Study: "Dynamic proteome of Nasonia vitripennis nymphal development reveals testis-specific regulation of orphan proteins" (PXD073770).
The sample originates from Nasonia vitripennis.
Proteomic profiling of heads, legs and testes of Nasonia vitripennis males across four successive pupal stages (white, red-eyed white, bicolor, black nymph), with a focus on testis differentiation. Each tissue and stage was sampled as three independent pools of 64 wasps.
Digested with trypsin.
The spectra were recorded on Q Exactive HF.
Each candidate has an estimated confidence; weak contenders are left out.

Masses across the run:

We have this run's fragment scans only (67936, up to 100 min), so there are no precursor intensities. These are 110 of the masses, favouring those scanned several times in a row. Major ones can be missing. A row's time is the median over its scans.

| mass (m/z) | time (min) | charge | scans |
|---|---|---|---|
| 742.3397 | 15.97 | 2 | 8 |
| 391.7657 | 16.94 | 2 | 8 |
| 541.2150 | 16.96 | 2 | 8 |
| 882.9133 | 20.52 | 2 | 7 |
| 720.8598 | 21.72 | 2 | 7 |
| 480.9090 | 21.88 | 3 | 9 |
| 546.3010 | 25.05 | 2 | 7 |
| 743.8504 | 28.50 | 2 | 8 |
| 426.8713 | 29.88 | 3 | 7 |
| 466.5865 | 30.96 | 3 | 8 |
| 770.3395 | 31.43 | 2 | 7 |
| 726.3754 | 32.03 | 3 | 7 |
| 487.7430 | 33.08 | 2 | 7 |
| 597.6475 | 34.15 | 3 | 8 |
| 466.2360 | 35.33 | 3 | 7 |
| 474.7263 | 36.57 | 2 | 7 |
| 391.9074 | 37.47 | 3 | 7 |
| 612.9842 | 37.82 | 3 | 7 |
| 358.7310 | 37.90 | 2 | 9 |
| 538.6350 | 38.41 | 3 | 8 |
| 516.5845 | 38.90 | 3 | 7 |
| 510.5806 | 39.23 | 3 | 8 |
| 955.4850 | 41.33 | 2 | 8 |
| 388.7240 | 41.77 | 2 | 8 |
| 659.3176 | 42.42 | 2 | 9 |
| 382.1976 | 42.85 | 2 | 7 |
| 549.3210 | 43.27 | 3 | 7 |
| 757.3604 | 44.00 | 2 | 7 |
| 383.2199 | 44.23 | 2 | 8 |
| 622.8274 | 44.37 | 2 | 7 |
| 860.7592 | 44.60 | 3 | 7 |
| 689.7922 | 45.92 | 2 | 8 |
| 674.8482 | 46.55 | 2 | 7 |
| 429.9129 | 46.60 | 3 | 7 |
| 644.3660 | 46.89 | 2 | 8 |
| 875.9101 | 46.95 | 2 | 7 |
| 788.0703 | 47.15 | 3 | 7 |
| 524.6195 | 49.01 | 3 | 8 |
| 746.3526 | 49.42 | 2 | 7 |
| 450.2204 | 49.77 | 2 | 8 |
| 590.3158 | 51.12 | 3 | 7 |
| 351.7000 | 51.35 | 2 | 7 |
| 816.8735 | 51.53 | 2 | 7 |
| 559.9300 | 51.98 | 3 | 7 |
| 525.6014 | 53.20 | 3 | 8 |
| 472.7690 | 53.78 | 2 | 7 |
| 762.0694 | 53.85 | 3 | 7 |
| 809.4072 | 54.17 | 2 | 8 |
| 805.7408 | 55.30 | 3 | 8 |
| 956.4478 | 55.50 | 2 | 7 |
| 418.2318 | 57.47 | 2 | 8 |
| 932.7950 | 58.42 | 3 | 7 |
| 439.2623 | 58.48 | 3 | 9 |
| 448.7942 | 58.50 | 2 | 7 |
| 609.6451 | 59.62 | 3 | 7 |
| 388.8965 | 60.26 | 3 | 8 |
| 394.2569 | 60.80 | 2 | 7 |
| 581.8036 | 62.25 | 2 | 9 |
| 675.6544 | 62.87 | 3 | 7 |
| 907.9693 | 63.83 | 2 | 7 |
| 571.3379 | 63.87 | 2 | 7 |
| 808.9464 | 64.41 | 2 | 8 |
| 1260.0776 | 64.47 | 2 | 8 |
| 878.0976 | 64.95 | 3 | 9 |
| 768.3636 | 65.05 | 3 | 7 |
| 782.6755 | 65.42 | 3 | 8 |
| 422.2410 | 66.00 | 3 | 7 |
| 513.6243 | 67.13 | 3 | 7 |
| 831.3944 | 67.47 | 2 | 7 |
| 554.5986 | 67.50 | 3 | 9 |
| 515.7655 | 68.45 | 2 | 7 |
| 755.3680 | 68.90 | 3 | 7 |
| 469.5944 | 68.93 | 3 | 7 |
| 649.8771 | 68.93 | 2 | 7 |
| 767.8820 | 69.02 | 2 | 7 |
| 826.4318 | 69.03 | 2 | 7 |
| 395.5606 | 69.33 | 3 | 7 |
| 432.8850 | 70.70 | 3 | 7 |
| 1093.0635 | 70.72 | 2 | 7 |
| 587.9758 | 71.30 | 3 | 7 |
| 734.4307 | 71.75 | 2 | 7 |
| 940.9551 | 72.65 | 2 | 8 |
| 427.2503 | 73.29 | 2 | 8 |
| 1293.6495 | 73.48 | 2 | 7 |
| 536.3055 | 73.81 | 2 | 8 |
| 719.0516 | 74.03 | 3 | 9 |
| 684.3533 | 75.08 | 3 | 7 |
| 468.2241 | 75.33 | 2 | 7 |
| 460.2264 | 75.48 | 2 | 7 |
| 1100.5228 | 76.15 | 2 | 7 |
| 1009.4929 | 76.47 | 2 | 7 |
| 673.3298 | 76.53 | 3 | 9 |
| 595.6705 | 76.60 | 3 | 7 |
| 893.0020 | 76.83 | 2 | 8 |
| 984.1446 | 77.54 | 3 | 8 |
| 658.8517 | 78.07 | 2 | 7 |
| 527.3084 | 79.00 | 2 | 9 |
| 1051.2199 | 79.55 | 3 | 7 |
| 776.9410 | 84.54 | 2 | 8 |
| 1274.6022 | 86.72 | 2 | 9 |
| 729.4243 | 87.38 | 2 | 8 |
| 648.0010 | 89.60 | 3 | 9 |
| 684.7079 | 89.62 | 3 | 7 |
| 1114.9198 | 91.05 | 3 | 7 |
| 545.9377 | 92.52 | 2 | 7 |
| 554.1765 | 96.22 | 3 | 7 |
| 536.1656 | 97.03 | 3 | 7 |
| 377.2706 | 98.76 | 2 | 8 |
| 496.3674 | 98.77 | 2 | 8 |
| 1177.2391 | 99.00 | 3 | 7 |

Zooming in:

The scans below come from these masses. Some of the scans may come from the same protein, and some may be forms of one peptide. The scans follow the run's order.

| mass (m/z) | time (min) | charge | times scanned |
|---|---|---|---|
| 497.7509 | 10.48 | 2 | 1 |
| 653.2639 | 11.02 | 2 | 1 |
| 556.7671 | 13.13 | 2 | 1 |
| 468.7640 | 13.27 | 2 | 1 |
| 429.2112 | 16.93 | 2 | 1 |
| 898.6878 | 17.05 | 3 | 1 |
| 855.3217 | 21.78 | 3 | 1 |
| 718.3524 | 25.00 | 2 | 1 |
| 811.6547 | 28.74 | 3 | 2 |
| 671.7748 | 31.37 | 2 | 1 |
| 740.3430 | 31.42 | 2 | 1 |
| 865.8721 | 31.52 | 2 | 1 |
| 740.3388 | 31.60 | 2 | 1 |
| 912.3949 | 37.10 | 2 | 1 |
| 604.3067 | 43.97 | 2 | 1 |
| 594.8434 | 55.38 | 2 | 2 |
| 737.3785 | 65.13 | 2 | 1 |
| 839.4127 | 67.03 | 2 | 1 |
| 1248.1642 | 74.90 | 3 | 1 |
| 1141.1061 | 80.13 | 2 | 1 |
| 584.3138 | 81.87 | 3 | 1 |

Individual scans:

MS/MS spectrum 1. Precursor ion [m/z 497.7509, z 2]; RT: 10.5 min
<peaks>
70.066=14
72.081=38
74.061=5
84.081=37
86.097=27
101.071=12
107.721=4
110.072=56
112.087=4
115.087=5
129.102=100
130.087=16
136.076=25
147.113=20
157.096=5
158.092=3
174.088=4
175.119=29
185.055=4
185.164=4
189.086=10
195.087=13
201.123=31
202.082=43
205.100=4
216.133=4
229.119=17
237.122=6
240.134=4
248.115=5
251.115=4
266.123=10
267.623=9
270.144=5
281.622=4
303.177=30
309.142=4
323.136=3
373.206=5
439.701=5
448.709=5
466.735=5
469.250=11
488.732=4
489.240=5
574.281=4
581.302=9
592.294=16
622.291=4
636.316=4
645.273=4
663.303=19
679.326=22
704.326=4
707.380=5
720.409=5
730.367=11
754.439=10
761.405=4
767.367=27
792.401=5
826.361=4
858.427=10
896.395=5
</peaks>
Sequences that fit:
- SNLSSGEATK selected as M+1: 99%
Identified fragments:
| m/z | ion |
|---|---|
| 129.102 | y1-H2O+ |
| 202.082 | b2+ |
| 84.081 | immonium K-NH3 |
| 86.097 | immonium L/I |
| 679.326 | y7+ |
| 147.113 | y1+ |
| 592.294 | y6+ |
| 130.087 | y1-NH3+ |
| 74.061 | immonium T |
| 792.401 | y8+ |
| 185.055 | b2-NH3+ |
| 174.088 | a2+ |
| 488.732 | prec-NH3++ |
| 574.281 | y6-H2O+ |

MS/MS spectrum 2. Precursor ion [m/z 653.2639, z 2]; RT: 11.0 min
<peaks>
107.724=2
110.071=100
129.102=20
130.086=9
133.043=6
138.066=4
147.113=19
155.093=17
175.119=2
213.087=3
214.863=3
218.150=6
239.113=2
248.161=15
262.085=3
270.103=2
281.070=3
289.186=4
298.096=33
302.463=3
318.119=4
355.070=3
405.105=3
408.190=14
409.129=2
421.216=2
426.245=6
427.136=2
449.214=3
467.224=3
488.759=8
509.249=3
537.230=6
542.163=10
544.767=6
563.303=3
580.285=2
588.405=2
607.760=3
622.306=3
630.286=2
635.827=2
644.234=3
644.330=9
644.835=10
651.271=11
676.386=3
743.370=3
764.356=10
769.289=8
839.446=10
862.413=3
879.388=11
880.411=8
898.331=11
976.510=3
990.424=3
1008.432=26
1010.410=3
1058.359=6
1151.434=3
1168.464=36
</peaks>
Sequences that fit:
- HC(cam)EDINEC(cam)TK: 99%
Identified fragments:
| m/z | ion |
|---|---|
| 110.071 | immonium H |
| 1168.464 | y9+ |
| 298.096 | b2+ |
| 1008.432 | y8+ |
| 129.102 | y1-H2O+ |
| 147.113 | y1+ |
| 248.161 | y2+ |
| 408.190 | y3+ |
| 651.271 | y5+ |
| 898.331 | b7+ |
| 879.388 | y7+ |
| 764.356 | y6+ |
| 542.163 | b4+ |
| 130.086 | y1-NH3+ |
| 769.289 | b6+ |
| 133.043 | immonium C(cam) |
| 537.230 | y4+ |
| 1058.359 | b8+ |
| 405.105 | internal C(cam)ED |
| 1151.434 | y9-NH3+ |
| 990.424 | y8-H2O+ |
| 262.085 | internal C(cam)T |
| 409.129 | b3-H2O+ |
| 427.136 | b3+ |
| 270.103 | a2+ |
Another precursor seems to contribute: ETVHYLHHAAK (2+), giving y2+ 218.150, y3+ 289.186, y4+ 426.245, b4+ 467.224, y5+ 563.303, b5+ 630.286, y6+ 676.386, b6+ 743.370, y7+ 839.446, y8+ 976.510

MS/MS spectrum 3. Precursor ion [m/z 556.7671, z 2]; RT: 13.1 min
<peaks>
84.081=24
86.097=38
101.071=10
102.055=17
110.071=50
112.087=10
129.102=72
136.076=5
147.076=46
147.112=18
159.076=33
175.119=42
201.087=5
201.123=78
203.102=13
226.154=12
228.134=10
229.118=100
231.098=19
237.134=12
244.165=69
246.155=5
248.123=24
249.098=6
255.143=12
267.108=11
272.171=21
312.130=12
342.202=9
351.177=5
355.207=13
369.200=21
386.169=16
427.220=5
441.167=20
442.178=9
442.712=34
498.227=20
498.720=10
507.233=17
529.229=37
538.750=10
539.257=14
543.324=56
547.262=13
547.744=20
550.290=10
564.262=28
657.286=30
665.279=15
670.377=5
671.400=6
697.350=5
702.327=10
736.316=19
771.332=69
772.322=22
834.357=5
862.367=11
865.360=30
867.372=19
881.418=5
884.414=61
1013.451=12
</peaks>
Sequences that fit:
- VELNQC(cam)GHR: 99%
Identified fragments:
| m/z | ion |
|---|---|
| 229.118 | b2+ |
| 201.123 | a2+ |
| 771.332 | y6+ |
| 884.414 | y7+ |
| 110.071 | immonium H |
| 175.119 | y1+ |
| 86.097 | immonium L/I |
| 529.229 | y4+ |
| 442.712 | y7++ |
| 657.286 | y5+ |
| 369.200 | y3+ |
| 498.227 | y8-H2O++ |
| 507.233 | y8++ |
| 102.055 | immonium E |
| 386.169 | y6++ |
| 1013.451 | y8+ |
| 101.071 | immonium Q |
| 112.087 | immonium R-NH3 |
| 498.720 | y8-NH3++ |
| 228.134 | internal LN |
| 342.202 | b3+ |

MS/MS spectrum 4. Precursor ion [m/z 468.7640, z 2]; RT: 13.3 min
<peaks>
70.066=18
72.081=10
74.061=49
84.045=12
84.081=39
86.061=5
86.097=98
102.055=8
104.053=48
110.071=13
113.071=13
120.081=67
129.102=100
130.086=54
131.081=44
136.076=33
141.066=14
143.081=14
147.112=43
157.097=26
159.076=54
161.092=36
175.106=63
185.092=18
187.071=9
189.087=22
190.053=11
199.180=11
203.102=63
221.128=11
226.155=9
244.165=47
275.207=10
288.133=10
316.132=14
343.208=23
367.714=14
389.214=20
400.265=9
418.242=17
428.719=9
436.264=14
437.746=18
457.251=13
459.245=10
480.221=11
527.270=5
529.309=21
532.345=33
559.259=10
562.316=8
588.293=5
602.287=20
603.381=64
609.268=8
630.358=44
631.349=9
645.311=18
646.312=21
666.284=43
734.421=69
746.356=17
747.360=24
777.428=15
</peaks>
Sequences that fit:
- TTMAGSLKK: 99%
Identified fragments:
| m/z | ion |
|---|---|
| 129.102 | y1-H2O+ |
| 86.097 | immonium L/I |
| 734.421 | y7+ |
| 603.381 | y6+ |
| 175.106 | a2+ |
| 203.102 | b2+ |
| 130.086 | y1-NH3+ |
| 74.061 | a1+ |
| 104.053 | immonium M |
| 147.112 | y1+ |
| 84.081 | immonium K-NH3 |
| 532.345 | y5+ |
| 185.092 | b2-H2O+ |
| 418.242 | y8++ |
| 367.714 | y7++ |
| 316.132 | b3-H2O+ |
| 275.207 | y2+ |
Another precursor seems to contribute: TSTGMNPAR (2+), giving b2+ 189.087, y3+ 343.208, y4+ 457.251, y5+ 588.293, y6+ 645.311, y7+ 746.356

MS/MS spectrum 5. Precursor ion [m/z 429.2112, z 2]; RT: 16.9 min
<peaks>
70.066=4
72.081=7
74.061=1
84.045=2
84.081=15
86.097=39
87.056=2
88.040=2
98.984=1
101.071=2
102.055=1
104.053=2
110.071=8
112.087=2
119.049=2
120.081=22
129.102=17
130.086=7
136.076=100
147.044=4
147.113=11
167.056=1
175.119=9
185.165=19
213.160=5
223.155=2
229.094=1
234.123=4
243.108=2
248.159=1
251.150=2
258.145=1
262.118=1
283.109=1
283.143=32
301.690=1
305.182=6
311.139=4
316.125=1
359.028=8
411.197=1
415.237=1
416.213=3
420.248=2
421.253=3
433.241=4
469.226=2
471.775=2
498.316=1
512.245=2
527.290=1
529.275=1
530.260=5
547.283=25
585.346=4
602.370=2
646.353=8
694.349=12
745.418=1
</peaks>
Sequences that fit:
- YFNQGTK: 99%
Identified fragments:
| m/z | ion |
|---|---|
| 136.076 | immonium Y |
| 283.143 | a2+ |
| 547.283 | y5+ |
| 120.081 | immonium F |
| 129.102 | y1-H2O+ |
| 84.081 | immonium K-NH3 |
| 694.349 | y6+ |
| 147.113 | y1+ |
| 130.086 | y1-NH3+ |
| 305.182 | y3+ |
| 530.260 | y5-NH3+ |
| 433.241 | y4+ |
| 234.123 | internal FN-CO |
| 311.139 | b2+ |
| 416.213 | y4-NH3+ |
| 101.071 | immonium Q |
| 243.108 | internal NQ |
| 87.056 | immonium N |
| 84.045 | immonium Q-NH3 |
| 262.118 | internal FN |
| 529.275 | y5-H2O+ |
| 248.159 | y2+ |
| 74.061 | immonium T |

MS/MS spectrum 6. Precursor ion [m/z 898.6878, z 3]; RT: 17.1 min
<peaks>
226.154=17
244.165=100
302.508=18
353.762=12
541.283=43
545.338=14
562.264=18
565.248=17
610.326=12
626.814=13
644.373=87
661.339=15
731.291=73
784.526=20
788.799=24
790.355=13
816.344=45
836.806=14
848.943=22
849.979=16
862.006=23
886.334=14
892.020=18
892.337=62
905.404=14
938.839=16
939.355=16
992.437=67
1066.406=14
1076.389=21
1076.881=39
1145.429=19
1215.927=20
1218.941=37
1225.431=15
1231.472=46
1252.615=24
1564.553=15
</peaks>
Sequences that fit:
- KQFHC(cam)DGQDDC(cam)GDHSDEVGC(cam)TPK selected as M+2: 85%
Identified fragments:
| m/z | ion |
|---|---|
| 244.165 | y2+ |
| 731.291 | y13++ |
| 992.437 | y9+ |
| 892.337 | prec-NH3+++ |
| 1231.472 | b10+ |
| 816.344 | b6+ |
| 541.283 | b4+ |
| 1076.881 | y19++ M+1 |
| 788.799 | y14++ |
| 1076.389 | y19++ |
| 1215.927 | b21-H2O++ |
| 892.020 | prec-H2O+++ |
| 562.264 | y5+ |
| 226.154 | y2-H2O+ |
| 565.248 | y10++ |
| 938.839 | y17++ |
| 661.339 | y6+ |
| 905.404 | y8+ |

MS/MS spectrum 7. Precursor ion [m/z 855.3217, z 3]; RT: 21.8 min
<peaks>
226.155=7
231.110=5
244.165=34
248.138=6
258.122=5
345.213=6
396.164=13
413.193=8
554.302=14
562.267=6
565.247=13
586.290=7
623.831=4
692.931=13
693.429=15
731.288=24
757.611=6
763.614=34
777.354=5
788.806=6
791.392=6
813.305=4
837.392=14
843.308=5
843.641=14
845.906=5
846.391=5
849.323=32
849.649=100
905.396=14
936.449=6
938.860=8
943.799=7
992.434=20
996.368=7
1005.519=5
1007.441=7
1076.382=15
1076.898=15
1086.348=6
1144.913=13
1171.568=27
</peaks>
Sequences that fit:
- QFHC(cam)DGQDDC(cam)GDHSDEVGC(cam)TPK: 99%
Identified fragments:
| m/z | ion |
|---|---|
| 849.649 | prec-NH3+++ |
| 244.165 | y2+ |
| 763.614 | y20+++ |
| 849.323 | prec-H2O+++ |
| 731.288 | y13++ |
| 992.434 | y9+ |
| 1076.382 | y19++ |
| 905.396 | y8+ |
| 396.164 | b3-NH3+ |
| 565.247 | y10++ |
| 1144.913 | y20++ |
| 413.193 | b3+ |
| 938.860 | y17++ |
| 226.155 | y2-H2O+ |
| 996.368 | y18++ |
| 943.799 | b16-NH3++ |
| 345.213 | y3+ |
| 562.267 | y5+ |
| 248.138 | a2+ |
| 1086.348 | b9-NH3+ |
| 788.806 | y14++ |
| 258.122 | b2-H2O+ |

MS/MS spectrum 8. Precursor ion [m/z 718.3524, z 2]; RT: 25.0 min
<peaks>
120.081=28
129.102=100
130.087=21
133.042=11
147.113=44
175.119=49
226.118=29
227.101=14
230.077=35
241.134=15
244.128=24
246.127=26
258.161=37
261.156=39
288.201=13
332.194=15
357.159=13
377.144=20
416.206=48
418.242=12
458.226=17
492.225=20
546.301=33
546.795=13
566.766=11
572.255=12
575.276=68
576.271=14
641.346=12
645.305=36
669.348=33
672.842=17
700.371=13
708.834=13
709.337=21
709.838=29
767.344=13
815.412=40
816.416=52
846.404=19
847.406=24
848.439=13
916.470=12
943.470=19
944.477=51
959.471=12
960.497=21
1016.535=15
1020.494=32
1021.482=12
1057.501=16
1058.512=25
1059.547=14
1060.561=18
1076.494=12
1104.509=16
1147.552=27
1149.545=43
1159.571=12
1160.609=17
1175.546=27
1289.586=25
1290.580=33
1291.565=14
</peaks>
Sequences that fit:
- VC(cam)RPGVFQC(cam)ANK: 99%
Identified fragments:
| m/z | ion |
|---|---|
| 129.102 | y1-H2O+ |
| 816.416 | b7+ |
| 944.477 | b8+ |
| 416.206 | b3+ |
| 147.113 | y1+ |
| 261.156 | y2+ |
| 645.305 | b11++ |
| 669.348 | b6+ |
| 1290.580 | b11+ M+1 |
| 1020.494 | y9+ |
| 709.838 | prec-NH3++ |
| 120.081 | immonium F |
| 1147.552 | a10+ |
| 1175.546 | b10+ |
| 1289.586 | b11+ |
| 244.128 | y2-NH3+ |
| 709.337 | prec-H2O++ |
| 130.087 | y1-NH3+ |
| 492.225 | y4+ |
| 1104.509 | b9+ |
| 332.194 | y3+ |
| 767.344 | y6+ |
| 1159.571 | y10-NH3+ |
| 133.042 | immonium C(cam) |

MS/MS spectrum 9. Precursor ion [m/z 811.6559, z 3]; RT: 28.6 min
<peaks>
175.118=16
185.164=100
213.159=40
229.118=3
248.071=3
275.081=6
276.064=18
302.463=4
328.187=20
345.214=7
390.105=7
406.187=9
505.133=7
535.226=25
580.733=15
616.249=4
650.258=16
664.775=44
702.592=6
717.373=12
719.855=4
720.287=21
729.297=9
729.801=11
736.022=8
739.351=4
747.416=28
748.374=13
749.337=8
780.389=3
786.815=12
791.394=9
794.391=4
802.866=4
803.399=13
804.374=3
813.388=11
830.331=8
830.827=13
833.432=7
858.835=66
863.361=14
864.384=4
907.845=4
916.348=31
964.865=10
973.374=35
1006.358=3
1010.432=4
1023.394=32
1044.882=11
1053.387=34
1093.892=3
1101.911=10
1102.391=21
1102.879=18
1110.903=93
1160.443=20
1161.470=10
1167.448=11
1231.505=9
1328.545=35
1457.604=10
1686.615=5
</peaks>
Sequences that fit:
- VLDC(cam)NDGSDEPAHC(cam)NVDEC(cam)AR: 99%
Identified fragments:
| m/z | ion |
|---|---|
| 185.164 | a2+ |
| 1110.903 | y19++ |
| 858.835 | y15++ |
| 664.775 | y11++ |
| 213.159 | b2+ |
| 1328.545 | y11+ |
| 973.374 | y17++ |
| 1053.387 | y18++ |
| 1023.394 | y8+ |
| 916.348 | y16++ |
| 535.226 | y4+ |
| 1102.391 | y19-NH3++ |
| 720.287 | y12-H2O++ |
| 1160.443 | y9+ |
| 328.187 | b3+ |
| 276.064 | internal DC(cam) |
| 650.258 | y5+ |
| 175.118 | y1+ |
| 580.733 | y9++ |
| 863.361 | y7+ |
| 830.827 | y14++ M+1 |
| 786.815 | y13++ |
| 1167.448 | y20++ |
| 1044.882 | y18-NH3++ |
| 729.801 | y12++ M+1 |
| 964.865 | y17-NH3++ |
| 1457.604 | y12+ |
| 1101.911 | y19-H2O++ |
| 406.187 | y3+ |
| 1231.505 | y10+ |
| 729.297 | y12++ |
| 749.337 | y6+ |
| 830.331 | y14++ |
| 505.133 | internal DC(cam)ND |
| 390.105 | internal DC(cam)N |
| 275.081 | internal C(cam)N |
| 702.592 | y18+++ |
| 616.249 | y10++ |
| 907.845 | y16-NH3++ |
| 248.071 | internal DC(cam)-CO |
| 229.118 | internal LD |
| 1006.358 | y8-NH3+ |

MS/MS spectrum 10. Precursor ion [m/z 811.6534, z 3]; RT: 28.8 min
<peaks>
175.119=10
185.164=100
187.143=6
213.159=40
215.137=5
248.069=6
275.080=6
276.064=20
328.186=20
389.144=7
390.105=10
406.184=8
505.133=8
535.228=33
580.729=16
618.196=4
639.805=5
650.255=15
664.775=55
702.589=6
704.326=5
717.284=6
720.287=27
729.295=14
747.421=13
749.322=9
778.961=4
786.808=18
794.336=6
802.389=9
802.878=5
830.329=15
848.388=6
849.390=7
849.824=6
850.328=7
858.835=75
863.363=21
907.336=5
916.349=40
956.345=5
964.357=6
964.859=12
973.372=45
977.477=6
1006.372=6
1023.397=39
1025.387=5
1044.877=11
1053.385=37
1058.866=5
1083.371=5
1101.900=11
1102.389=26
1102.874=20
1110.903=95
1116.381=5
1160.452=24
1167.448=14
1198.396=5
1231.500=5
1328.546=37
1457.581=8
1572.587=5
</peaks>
Same precursor as scan 9 and at about the same time. Recurring here: that scan's y14++, y15++, y16++, y17++, y18++, y18+++, y19++ and y20++.
Sequences that fit:
- VLDC(cam)NDGSDEPAHC(cam)NVDEC(cam)AR: 99%
Identified fragments:
| m/z | ion |
|---|---|
| 185.164 | a2+ |
| 1110.903 | y19++ |
| 858.835 | y15++ |
| 664.775 | y11++ |
| 973.372 | y17++ |
| 213.159 | b2+ |
| 916.349 | y16++ |
| 1023.397 | y8+ |
| 1328.546 | y11+ |
| 1053.385 | y18++ |
| 535.228 | y4+ |
| 720.287 | y12-H2O++ |
| 1102.389 | y19-NH3++ |
| 1160.452 | y9+ |
| 863.363 | y7+ |
| 328.186 | b3+ |
| 276.064 | internal DC(cam) |
| 786.808 | y13++ |
| 580.729 | y9++ |
| 830.329 | y14++ |
| 650.255 | y5+ |
| 729.295 | y12++ |
| 1167.448 | y20++ |
| 964.859 | y17-NH3++ |
| 1044.877 | y18-NH3++ |
| 1101.900 | y19-H2O++ |
| 390.105 | internal DC(cam)N |
| 175.119 | y1+ |
| 749.322 | y6+ |
| 406.184 | y3+ |
| 505.133 | internal DC(cam)ND |
| 1457.581 | y12+ |
| 850.328 | y15-NH3++ |
| 248.069 | internal DC(cam)-CO |
| 1006.372 | y8-NH3+ |
| 717.284 | b6+ |
| 964.357 | y17-H2O++ |
| 849.824 | y15-H2O++ |
| 275.080 | internal C(cam)N |
| 702.589 | y18+++ |
| 907.336 | y16-H2O++ |
| 1231.500 | y10+ |

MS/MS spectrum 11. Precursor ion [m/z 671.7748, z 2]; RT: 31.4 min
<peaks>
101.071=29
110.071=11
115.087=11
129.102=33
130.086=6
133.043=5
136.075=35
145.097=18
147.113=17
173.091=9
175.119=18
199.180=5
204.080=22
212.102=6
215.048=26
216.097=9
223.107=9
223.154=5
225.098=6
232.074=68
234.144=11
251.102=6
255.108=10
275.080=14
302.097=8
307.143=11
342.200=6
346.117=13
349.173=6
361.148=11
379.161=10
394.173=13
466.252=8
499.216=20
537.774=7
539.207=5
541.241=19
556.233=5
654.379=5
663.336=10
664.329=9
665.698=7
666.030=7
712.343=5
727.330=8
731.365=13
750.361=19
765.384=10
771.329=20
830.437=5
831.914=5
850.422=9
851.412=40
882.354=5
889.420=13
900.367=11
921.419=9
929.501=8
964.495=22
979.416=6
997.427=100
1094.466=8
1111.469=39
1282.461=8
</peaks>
Sequences that fit:
- AC(cam)NPETEFSC(cam)K: 99%
Identified fragments:
| m/z | ion |
|---|---|
| 997.427 | y8+ |
| 232.074 | b2+ |
| 1111.469 | y9+ |
| 129.102 | y1-H2O+ |
| 204.080 | a2+ |
| 771.329 | y6+ |
| 499.216 | y8++ |
| 541.241 | y4+ |
| 147.113 | y1+ |
| 275.080 | internal C(cam)N |
| 394.173 | y3+ |
| 346.117 | b3+ |
| 307.143 | y2+ |
| 900.367 | y7+ |
| 979.416 | y8-H2O+ |
| 130.086 | y1-NH3+ |
| 212.102 | internal NP |
| 133.043 | immonium C(cam) |
| 556.233 | y9++ |
Another precursor seems to contribute: YSQLTSSNLDSK (2+), giving y2+ 234.144, b2+ 251.102, y3+ 349.173, b3+ 379.161, y7+ 750.361, y8+ 851.412, y9+ 964.495

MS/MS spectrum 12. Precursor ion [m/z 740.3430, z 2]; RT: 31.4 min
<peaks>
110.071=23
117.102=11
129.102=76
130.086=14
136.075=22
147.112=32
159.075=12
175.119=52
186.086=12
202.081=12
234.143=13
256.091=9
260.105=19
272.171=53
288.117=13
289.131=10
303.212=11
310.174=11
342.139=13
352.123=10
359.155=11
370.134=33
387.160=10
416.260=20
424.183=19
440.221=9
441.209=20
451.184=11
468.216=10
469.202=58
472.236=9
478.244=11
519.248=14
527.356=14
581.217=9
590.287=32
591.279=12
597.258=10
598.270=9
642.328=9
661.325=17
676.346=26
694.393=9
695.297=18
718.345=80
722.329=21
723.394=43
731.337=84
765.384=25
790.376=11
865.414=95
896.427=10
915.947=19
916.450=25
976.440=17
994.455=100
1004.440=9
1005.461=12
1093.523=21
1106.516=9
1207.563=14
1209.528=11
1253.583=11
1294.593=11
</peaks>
Sequences that fit:
- QGSNVEFGAATNER: 99%
Identified fragments:
| m/z | ion |
|---|---|
| 994.455 | y9+ |
| 865.414 | y8+ |
| 731.337 | prec-H2O++ |
| 718.345 | y7+ |
| 469.202 | b5-NH3+ |
| 175.119 | y1+ |
| 370.134 | b4-NH3+ |
| 590.287 | y5+ |
| 1093.523 | y10+ |
| 976.440 | y9-H2O+ |
| 661.325 | y6+ |
| 1207.563 | y11+ |
| 519.248 | y4+ |
| 186.086 | b2+ |
| 202.081 | internal SN |
| 1294.593 | y12+ |
| 387.160 | b4+ |
| 597.258 | b6-H2O+ |
| 468.216 | b5-H2O+ |
| 256.091 | b3-NH3+ |

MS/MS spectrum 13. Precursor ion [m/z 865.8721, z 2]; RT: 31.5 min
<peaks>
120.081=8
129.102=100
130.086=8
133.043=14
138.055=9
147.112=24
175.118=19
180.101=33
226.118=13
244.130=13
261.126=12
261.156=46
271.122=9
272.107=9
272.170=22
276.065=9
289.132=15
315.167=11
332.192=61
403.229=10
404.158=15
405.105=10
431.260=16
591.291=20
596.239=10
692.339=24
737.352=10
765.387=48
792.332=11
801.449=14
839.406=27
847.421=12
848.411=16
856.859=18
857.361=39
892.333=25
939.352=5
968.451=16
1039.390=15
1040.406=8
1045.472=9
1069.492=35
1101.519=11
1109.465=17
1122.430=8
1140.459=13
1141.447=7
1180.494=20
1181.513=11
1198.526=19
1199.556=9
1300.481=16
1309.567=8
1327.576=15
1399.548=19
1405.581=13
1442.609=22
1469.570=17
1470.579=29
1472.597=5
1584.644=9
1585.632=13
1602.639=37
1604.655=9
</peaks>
Sequences that fit:
- KC(cam)DEETEFTC(cam)VANK: 99%
Identified fragments:
| m/z | ion |
|---|---|
| 129.102 | y1-H2O+ |
| 332.192 | y3+ |
| 261.156 | y2+ |
| 857.361 | prec-NH3++ |
| 1602.639 | y13+ |
| 1069.492 | y9+ |
| 1470.579 | b12+ |
| 839.406 | y7+ |
| 892.333 | b7+ |
| 692.339 | y6+ |
| 147.112 | y1+ |
| 1442.609 | y12+ |
| 591.291 | y5+ |
| 1399.548 | b11+ |
| 1198.526 | y10+ |
| 856.859 | prec-H2O++ |
| 968.451 | y8+ |
| 1300.481 | b10+ |
| 431.260 | y4+ |
| 289.132 | b2+ |
| 404.158 | b3+ |
| 1039.390 | b8+ |
| 1327.576 | y11+ |
| 133.043 | immonium C(cam) |
| 1140.459 | b9+ |
| 244.130 | y2-NH3+ |
| 1181.513 | y10-NH3+ |
| 315.167 | y3-NH3+ |
| 405.105 | internal C(cam)DE |
| 272.107 | b2-NH3+ |
| 271.122 | b2-H2O+ |
| 276.065 | internal C(cam)D |
| 130.086 | y1-NH3+ |
| 1309.567 | y11-H2O+ |
| 120.081 | immonium F |
| 1122.430 | b9-H2O+ |

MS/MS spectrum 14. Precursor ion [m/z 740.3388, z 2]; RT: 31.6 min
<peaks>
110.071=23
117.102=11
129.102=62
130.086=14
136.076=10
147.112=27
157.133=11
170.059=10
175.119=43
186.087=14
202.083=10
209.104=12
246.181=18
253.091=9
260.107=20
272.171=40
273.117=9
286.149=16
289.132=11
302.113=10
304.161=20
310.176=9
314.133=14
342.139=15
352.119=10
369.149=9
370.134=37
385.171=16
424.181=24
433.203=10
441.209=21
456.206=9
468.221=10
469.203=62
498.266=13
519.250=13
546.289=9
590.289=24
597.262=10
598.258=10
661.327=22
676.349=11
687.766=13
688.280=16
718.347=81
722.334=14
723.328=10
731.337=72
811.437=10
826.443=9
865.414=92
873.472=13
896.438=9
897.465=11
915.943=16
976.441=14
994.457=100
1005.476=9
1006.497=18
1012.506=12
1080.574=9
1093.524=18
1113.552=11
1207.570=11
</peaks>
Same precursor as scan 12 and at about the same time. Recurring here: scan 12's y4+, y5+, y6+, y7+, y8+, y9+, y10+ and y11+.
Sequences that fit:
- QGSNVEFGAATNER: 90%
Identified fragments:
| m/z | ion |
|---|---|
| 994.457 | y9+ |
| 865.414 | y8+ |
| 718.347 | y7+ |
| 731.337 | prec-H2O++ |
| 469.203 | b5-NH3+ |
| 175.119 | y1+ |
| 370.134 | b4-NH3+ |
| 590.289 | y5+ |
| 661.327 | y6+ |
| 304.161 | y2+ |
| 1093.524 | y10+ |
| 286.149 | y2-H2O+ |
| 186.087 | b2+ |
| 976.441 | y9-H2O+ |
| 519.250 | y4+ |
| 1207.570 | y11+ |
| 202.083 | internal SN |
| 597.262 | b6-H2O+ |
| 468.221 | b5-H2O+ |
| 273.117 | b3+ |
| 369.149 | b4-H2O+ |

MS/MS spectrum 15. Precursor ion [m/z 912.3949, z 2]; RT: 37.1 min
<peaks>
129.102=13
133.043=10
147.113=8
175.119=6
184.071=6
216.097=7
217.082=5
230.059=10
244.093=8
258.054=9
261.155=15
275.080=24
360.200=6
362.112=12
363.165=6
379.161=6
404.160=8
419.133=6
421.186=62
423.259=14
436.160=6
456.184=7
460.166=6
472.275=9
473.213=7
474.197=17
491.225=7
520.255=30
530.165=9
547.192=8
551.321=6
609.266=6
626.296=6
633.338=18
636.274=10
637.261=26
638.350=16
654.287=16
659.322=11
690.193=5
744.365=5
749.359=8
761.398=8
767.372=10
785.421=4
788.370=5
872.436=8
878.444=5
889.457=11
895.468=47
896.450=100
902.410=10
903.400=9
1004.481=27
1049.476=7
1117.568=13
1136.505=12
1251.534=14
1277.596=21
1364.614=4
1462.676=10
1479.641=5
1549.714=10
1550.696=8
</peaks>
Sequences that fit:
- C(cam)NSGQC(cam)IDQQLVC(cam)NK: 99%
Identified fragments:
| m/z | ion |
|---|---|
| 421.186 | y3+ |
| 520.255 | y4+ |
| 1004.481 | y8+ |
| 275.080 | b2+ |
| 1277.596 | y10+ |
| 633.338 | y5+ |
| 261.155 | y2+ |
| 129.102 | y1-H2O+ |
| 1117.568 | y9+ |
| 362.112 | b3+ |
| 889.457 | y7+ |
| 133.043 | a1+ |
| 1462.676 | y12+ |
| 1549.714 | y13+ |
| 530.165 | b5-NH3+ |
| 258.054 | b2-NH3+ |
| 761.398 | y6+ |
| 872.436 | y7-NH3+ |
| 404.160 | y3-NH3+ |
| 244.093 | internal DQ |
| 147.113 | y1+ |
| 547.192 | b5+ |
| 216.097 | internal DQ-CO |
| 419.133 | b4+ |
| 744.365 | y6-NH3+ |
| 690.193 | b6-NH3+ |

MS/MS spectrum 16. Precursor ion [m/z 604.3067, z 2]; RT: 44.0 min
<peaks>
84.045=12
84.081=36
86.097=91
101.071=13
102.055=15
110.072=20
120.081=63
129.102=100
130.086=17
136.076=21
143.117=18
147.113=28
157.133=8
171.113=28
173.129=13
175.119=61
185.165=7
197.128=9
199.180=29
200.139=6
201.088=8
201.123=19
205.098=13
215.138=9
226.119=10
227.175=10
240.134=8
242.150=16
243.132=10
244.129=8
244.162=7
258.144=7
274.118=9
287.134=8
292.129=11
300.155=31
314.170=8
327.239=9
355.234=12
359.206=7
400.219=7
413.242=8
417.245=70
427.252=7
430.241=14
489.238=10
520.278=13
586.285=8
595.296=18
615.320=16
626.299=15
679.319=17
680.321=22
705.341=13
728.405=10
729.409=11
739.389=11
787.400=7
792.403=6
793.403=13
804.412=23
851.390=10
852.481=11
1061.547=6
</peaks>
Sequences that fit: not identified

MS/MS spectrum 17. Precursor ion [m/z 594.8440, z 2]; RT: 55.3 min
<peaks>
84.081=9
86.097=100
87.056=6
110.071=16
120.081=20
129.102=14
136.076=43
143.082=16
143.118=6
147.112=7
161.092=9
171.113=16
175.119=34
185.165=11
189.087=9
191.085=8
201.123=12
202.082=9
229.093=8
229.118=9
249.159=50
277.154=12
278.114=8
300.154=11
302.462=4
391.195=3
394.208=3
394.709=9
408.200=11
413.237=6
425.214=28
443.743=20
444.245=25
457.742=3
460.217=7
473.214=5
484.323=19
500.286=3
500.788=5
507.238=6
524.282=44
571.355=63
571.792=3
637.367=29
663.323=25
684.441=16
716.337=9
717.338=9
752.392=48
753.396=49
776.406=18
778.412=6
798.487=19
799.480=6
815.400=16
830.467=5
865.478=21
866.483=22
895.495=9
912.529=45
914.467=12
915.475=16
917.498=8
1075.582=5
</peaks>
Sequences that fit:
- LYNNISPLVR: 90%
Identified fragments:
| m/z | ion |
|---|---|
| 86.097 | immonium L/I |
| 571.355 | y5+ |
| 249.159 | a2+ |
| 912.529 | y8+ |
| 136.076 | immonium Y |
| 175.119 | y1+ |
| 798.487 | y7+ |
| 484.323 | y4+ |
| 684.441 | y6+ |
| 277.154 | b2+ |
| 895.495 | y8-NH3+ |
| 87.056 | immonium N |
| 1075.582 | y9+ |
| 391.195 | b3+ |
Another precursor seems to contribute: STFHKDVVIDIVSYR (3+), giving b2+ 189.087, y3+ 425.214, b4+ 473.214, y4+ 524.282, y5+ 637.367, b6+ 716.337, y6+ 752.392, b7+ 815.400, y7+ 865.478, b8+ 914.467

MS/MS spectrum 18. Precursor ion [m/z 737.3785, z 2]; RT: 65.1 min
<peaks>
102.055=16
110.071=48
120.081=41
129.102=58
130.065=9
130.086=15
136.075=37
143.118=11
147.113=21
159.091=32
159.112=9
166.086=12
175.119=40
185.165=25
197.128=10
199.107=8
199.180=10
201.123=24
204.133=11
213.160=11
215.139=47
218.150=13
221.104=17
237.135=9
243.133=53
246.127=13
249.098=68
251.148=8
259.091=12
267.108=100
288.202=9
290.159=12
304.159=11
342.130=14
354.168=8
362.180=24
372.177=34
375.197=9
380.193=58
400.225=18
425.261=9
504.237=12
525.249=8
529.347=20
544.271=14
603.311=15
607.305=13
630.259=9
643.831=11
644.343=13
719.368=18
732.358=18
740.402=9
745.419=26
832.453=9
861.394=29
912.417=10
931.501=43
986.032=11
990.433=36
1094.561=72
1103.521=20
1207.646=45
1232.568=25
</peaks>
Sequences that fit:
- EHIYWTDLQLR: 99%
Identified fragments:
| m/z | ion |
|---|---|
| 267.108 | b2+ |
| 1094.561 | y8+ |
| 249.098 | b2-H2O+ |
| 380.193 | b3+ |
| 110.071 | immonium H |
| 1207.646 | y9+ |
| 931.501 | y7+ |
| 175.119 | y1+ |
| 136.075 | immonium Y |
| 159.091 | immonium W |
| 745.419 | y6+ |
| 362.180 | b3-H2O+ |
| 529.347 | y4+ |
| 102.055 | a1+ |
| 288.202 | y2+ |
| 251.148 | internal HI |
| 525.249 | b4-H2O+ |
Another precursor seems to contribute: IEELEEEVEAER (2+), giving b2+ 243.133, y2+ 304.159, b3+ 372.177, y3+ 375.197, y4+ 504.237, y5+ 603.311, y7+ 861.394, y8+ 990.433, y9+ 1103.521, y10+ 1232.568

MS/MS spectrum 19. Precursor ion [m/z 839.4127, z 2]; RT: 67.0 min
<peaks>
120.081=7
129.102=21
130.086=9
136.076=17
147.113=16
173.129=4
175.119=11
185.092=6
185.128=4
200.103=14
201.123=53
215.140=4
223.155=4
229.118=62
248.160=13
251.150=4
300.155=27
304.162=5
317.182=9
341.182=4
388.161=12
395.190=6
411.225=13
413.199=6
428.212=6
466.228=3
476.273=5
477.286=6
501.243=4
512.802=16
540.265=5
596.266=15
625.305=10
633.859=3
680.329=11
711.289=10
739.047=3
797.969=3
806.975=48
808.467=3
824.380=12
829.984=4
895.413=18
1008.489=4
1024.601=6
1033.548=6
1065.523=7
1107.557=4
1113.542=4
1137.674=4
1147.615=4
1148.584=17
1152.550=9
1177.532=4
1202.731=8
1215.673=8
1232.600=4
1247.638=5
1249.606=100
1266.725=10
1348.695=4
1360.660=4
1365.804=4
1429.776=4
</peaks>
Sequences that fit:
- DLAQPSGLAIDYEER selected as M+1: 99%
Identified fragments:
| m/z | ion |
|---|---|
| 1249.606 | y11+ |
| 229.118 | b2+ |
| 201.123 | a2+ |
| 300.155 | b3+ |
| 895.413 | y7+ |
| 136.076 | immonium Y |
| 596.266 | y4+ |
| 200.103 | internal AQ |
| 824.380 | y6+ |
| 680.329 | y12-H2O++ |
| 175.119 | y1+ |
| 625.305 | y11++ |
| 711.289 | y5+ |
| 1152.550 | y10+ |
| 1065.523 | y9+ |
| 185.092 | internal PS |
| 428.212 | b4+ |
| 304.162 | y2+ |
| 1008.489 | y8+ |
| 185.128 | internal LA |

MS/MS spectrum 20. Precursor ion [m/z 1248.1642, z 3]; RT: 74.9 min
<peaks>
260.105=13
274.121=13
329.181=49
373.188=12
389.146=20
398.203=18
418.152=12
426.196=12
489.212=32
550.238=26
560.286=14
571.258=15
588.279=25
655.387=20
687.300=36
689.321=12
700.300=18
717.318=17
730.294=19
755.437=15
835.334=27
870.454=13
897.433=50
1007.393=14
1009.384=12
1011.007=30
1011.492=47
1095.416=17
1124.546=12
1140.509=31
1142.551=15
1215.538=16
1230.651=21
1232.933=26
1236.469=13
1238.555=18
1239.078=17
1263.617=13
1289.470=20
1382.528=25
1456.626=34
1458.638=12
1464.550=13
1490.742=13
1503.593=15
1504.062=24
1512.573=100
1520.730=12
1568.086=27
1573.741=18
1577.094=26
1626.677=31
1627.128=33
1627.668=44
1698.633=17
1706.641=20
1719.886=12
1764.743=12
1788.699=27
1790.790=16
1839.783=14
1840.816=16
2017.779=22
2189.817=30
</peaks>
Sequences that fit:
- TNIC(cam)VEPYWLC(cam)DGDNDC(cam)GDNSDENPLHC(cam)SQR selected as M+2: 99%
Identified fragments:
| m/z | ion |
|---|---|
| 1512.573 | y25++ |
| 897.433 | y7+ |
| 329.181 | b3+ |
| 1011.492 | y8+ |
| 687.300 | y5+ |
| 1456.626 | y12+ |
| 489.212 | b4+ |
| 1140.509 | y9+ |
| 2189.817 | y19+ |
| 1788.699 | y15+ |
| 1568.086 | y26-H2O++ |
| 1577.094 | y26++ |
| 550.238 | y4+ |
| 1232.933 | y21++ |
| 588.279 | b5+ |
| 1382.528 | y23++ |
| 1504.062 | y25-NH3++ |
| 2017.779 | y17+ |
| 1289.470 | y22++ |
| 389.146 | internal C(cam)VE |
| 1706.641 | y28++ |
| 700.300 | b6-NH3+ |
| 717.318 | b6+ |
| 1095.416 | y19++ |
| 571.258 | b5-NH3+ |
| 1503.593 | y25-H2O++ |
| 560.286 | a5+ |
| 260.105 | internal C(cam)V |
| 274.121 | internal IC(cam) |
| 1009.384 | y17++ |
| 373.188 | y3-NH3+ |

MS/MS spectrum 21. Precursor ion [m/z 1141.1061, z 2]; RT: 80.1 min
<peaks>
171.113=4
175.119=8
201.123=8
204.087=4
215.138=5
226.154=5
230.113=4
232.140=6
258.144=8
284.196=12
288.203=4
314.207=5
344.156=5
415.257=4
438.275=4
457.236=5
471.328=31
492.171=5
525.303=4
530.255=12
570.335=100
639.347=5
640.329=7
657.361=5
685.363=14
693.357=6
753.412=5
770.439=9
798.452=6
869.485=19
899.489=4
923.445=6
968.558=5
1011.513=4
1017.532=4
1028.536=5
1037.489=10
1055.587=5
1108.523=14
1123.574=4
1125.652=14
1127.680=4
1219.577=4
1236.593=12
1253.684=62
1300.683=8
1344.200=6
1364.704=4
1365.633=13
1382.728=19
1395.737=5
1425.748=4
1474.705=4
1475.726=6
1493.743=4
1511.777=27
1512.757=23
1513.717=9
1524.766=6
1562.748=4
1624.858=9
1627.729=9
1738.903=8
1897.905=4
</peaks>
Sequences that fit:
- SLITQNLEEPTSVALDPQLGR: 99%
Identified fragments:
| m/z | ion |
|---|---|
| 570.335 | y5+ |
| 1253.684 | y12+ |
| 1511.777 | y14+ |
| 1382.728 | y13+ |
| 869.485 | y8+ |
| 685.363 | y6+ |
| 284.196 | internal VAL |
| 1624.858 | y15+ |
| 770.439 | b7+ |
| 175.119 | y1+ |
| 1738.903 | y16+ |
| 258.144 | internal SVA |
| 201.123 | b2+ |
| 640.329 | b6-NH3+ |
| 232.140 | y2+ |
| 798.452 | y7+ |
| 1055.587 | y10+ |
| 314.207 | b3+ |
| 1028.536 | b9+ |
| 344.156 | internal TQN |
| 968.558 | y9+ |
| 639.347 | b6-H2O+ |
| 215.138 | internal IT |
| 657.361 | b6+ |
| 753.412 | b7-NH3+ |
| 171.113 | internal VA |
| 230.113 | internal TQ |
| 525.303 | b5-H2O+ |
| 1011.513 | b9-NH3+ |
| 415.257 | b4+ |
| 899.489 | b8+ |
| 1364.704 | y13-H2O+ |
| 1493.743 | y14-H2O+ |

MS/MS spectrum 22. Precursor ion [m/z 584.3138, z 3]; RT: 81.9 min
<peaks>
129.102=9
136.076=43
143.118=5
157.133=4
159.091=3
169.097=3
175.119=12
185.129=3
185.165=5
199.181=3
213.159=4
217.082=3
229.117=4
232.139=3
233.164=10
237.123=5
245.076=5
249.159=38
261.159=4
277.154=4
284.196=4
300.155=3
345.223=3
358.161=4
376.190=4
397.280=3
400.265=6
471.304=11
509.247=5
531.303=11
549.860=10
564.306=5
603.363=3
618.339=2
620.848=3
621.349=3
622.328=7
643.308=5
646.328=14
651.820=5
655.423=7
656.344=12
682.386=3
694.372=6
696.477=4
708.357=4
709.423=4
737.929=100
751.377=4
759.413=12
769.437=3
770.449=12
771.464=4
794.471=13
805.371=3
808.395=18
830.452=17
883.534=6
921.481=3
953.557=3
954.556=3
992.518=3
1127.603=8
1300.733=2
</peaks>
Sequences that fit:
- HNSLGLEGIAIDWIGR: 99%
Identified fragments:
| m/z | ion |
|---|---|
| 808.395 | b8+ |
| 830.452 | y7+ |
| 646.328 | y5+ |
| 175.119 | y1+ |
| 759.413 | y6+ |
| 531.303 | y4+ |
| 622.328 | b6+ |
| 509.247 | b5+ |
| 284.196 | internal LGL |
| 376.190 | b7++ |
| 751.377 | b7+ |
| 992.518 | b10+ |
| 921.481 | b9+ |
| 159.091 | immonium W |
| 345.223 | y3+ |
| 300.155 | internal GLE |
| 232.139 | y2+ |

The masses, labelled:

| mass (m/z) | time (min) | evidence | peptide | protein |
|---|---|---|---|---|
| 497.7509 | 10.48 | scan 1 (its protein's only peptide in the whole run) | SNLSSGEATK selected as M+1 | MICOS complex subunit MIC13 (A0A7M7TCQ8) (rests on one peptide) |
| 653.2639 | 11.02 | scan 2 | HC(cam)EDINEC(cam)TK | EGF-like domain-containing protein (A0A7M7PZD4) |
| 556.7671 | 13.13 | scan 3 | VELNQC(cam)GHR | EGF-like domain-containing protein (A0A7M7PZD4) |
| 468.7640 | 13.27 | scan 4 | TTMAGSLKK | EGF-like domain-containing protein (A0A7M7PZD4) |
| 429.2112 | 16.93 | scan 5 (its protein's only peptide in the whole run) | YFNQGTK | CDP-diacylglycerol--inositol 3-phosphatidyltransferase (A0A7M7Q8V7) (rests on one peptide) |
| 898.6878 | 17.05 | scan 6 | KQFHC(cam)DGQDDC(cam)GDHSDEVGC(cam)TPK selected as M+2 | EGF-like domain-containing protein (A0A7M7PZD4) |
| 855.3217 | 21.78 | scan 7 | QFHC(cam)DGQDDC(cam)GDHSDEVGC(cam)TPK | EGF-like domain-containing protein (A0A7M7PZD4) |
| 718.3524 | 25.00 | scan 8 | VC(cam)RPGVFQC(cam)ANK | EGF-like domain-containing protein (A0A7M7PZD4) |
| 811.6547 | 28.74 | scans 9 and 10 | VLDC(cam)NDGSDEPAHC(cam)NVDEC(cam)AR | EGF-like domain-containing protein (A0A7M7PZD4) |
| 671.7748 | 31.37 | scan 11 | AC(cam)NPETEFSC(cam)K | EGF-like domain-containing protein (A0A7M7PZD4) |
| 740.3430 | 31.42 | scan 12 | QGSNVEFGAATNER | EGF-like domain-containing protein (A0A7M7PZD4) |
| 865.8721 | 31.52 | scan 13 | KC(cam)DEETEFTC(cam)VANK | EGF-like domain-containing protein (A0A7M7PZD4) |
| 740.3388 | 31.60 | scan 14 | QGSNVEFGAATNER | EGF-like domain-containing protein (A0A7M7PZD4) |
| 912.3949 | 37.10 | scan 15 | C(cam)NSGQC(cam)IDQQLVC(cam)NK | EGF-like domain-containing protein (A0A7M7PZD4) |
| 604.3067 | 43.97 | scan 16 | not assigned | - |
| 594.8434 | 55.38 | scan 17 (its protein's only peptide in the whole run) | LYNNISPLVR | MICOS complex subunit MIC13 (A0A7M7TCQ8) (rests on one peptide) |
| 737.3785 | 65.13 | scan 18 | EHIYWTDLQLR | EGF-like domain-containing protein (A0A7M7PZD4) |
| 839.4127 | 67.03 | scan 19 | DLAQPSGLAIDYEER selected as M+1 | EGF-like domain-containing protein (A0A7M7PZD4) |
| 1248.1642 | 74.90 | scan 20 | TNIC(cam)VEPYWLC(cam)DGDNDC(cam)GDNSDENPLHC(cam)SQR selected as M+2 | EGF-like domain-containing protein (A0A7M7PZD4) |
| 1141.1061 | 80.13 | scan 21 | SLITQNLEEPTSVALDPQLGR | EGF-like domain-containing protein (A0A7M7PZD4) |
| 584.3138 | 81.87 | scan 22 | HNSLGLEGIAIDWIGR | EGF-like domain-containing protein (A0A7M7PZD4) |

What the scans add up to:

- Scans 1 and 17: 2 peptides of MICOS complex subunit MIC13 (A0A7M7TCQ8). These scans cover residues 39-48 and 108-117 of its 120 residues.
- Scans 2, 3, 4, 6, 7, 8, 9, 10, 11, 12, 13, 14, 15, 18, 19, 20, 21 and 22: 16 peptides of EGF-like domain-containing protein (A0A7M7PZD4). These scans cover residues 2580-2588, 2594-2608, 2648-2658, 2877-2907, 2993-3006, 3102-3124, 3138-3182, 3325-3340, 3617-3628, 3697-3707, 4083-4092, 4260-4280 and 4559-4572 of its 4678 residues.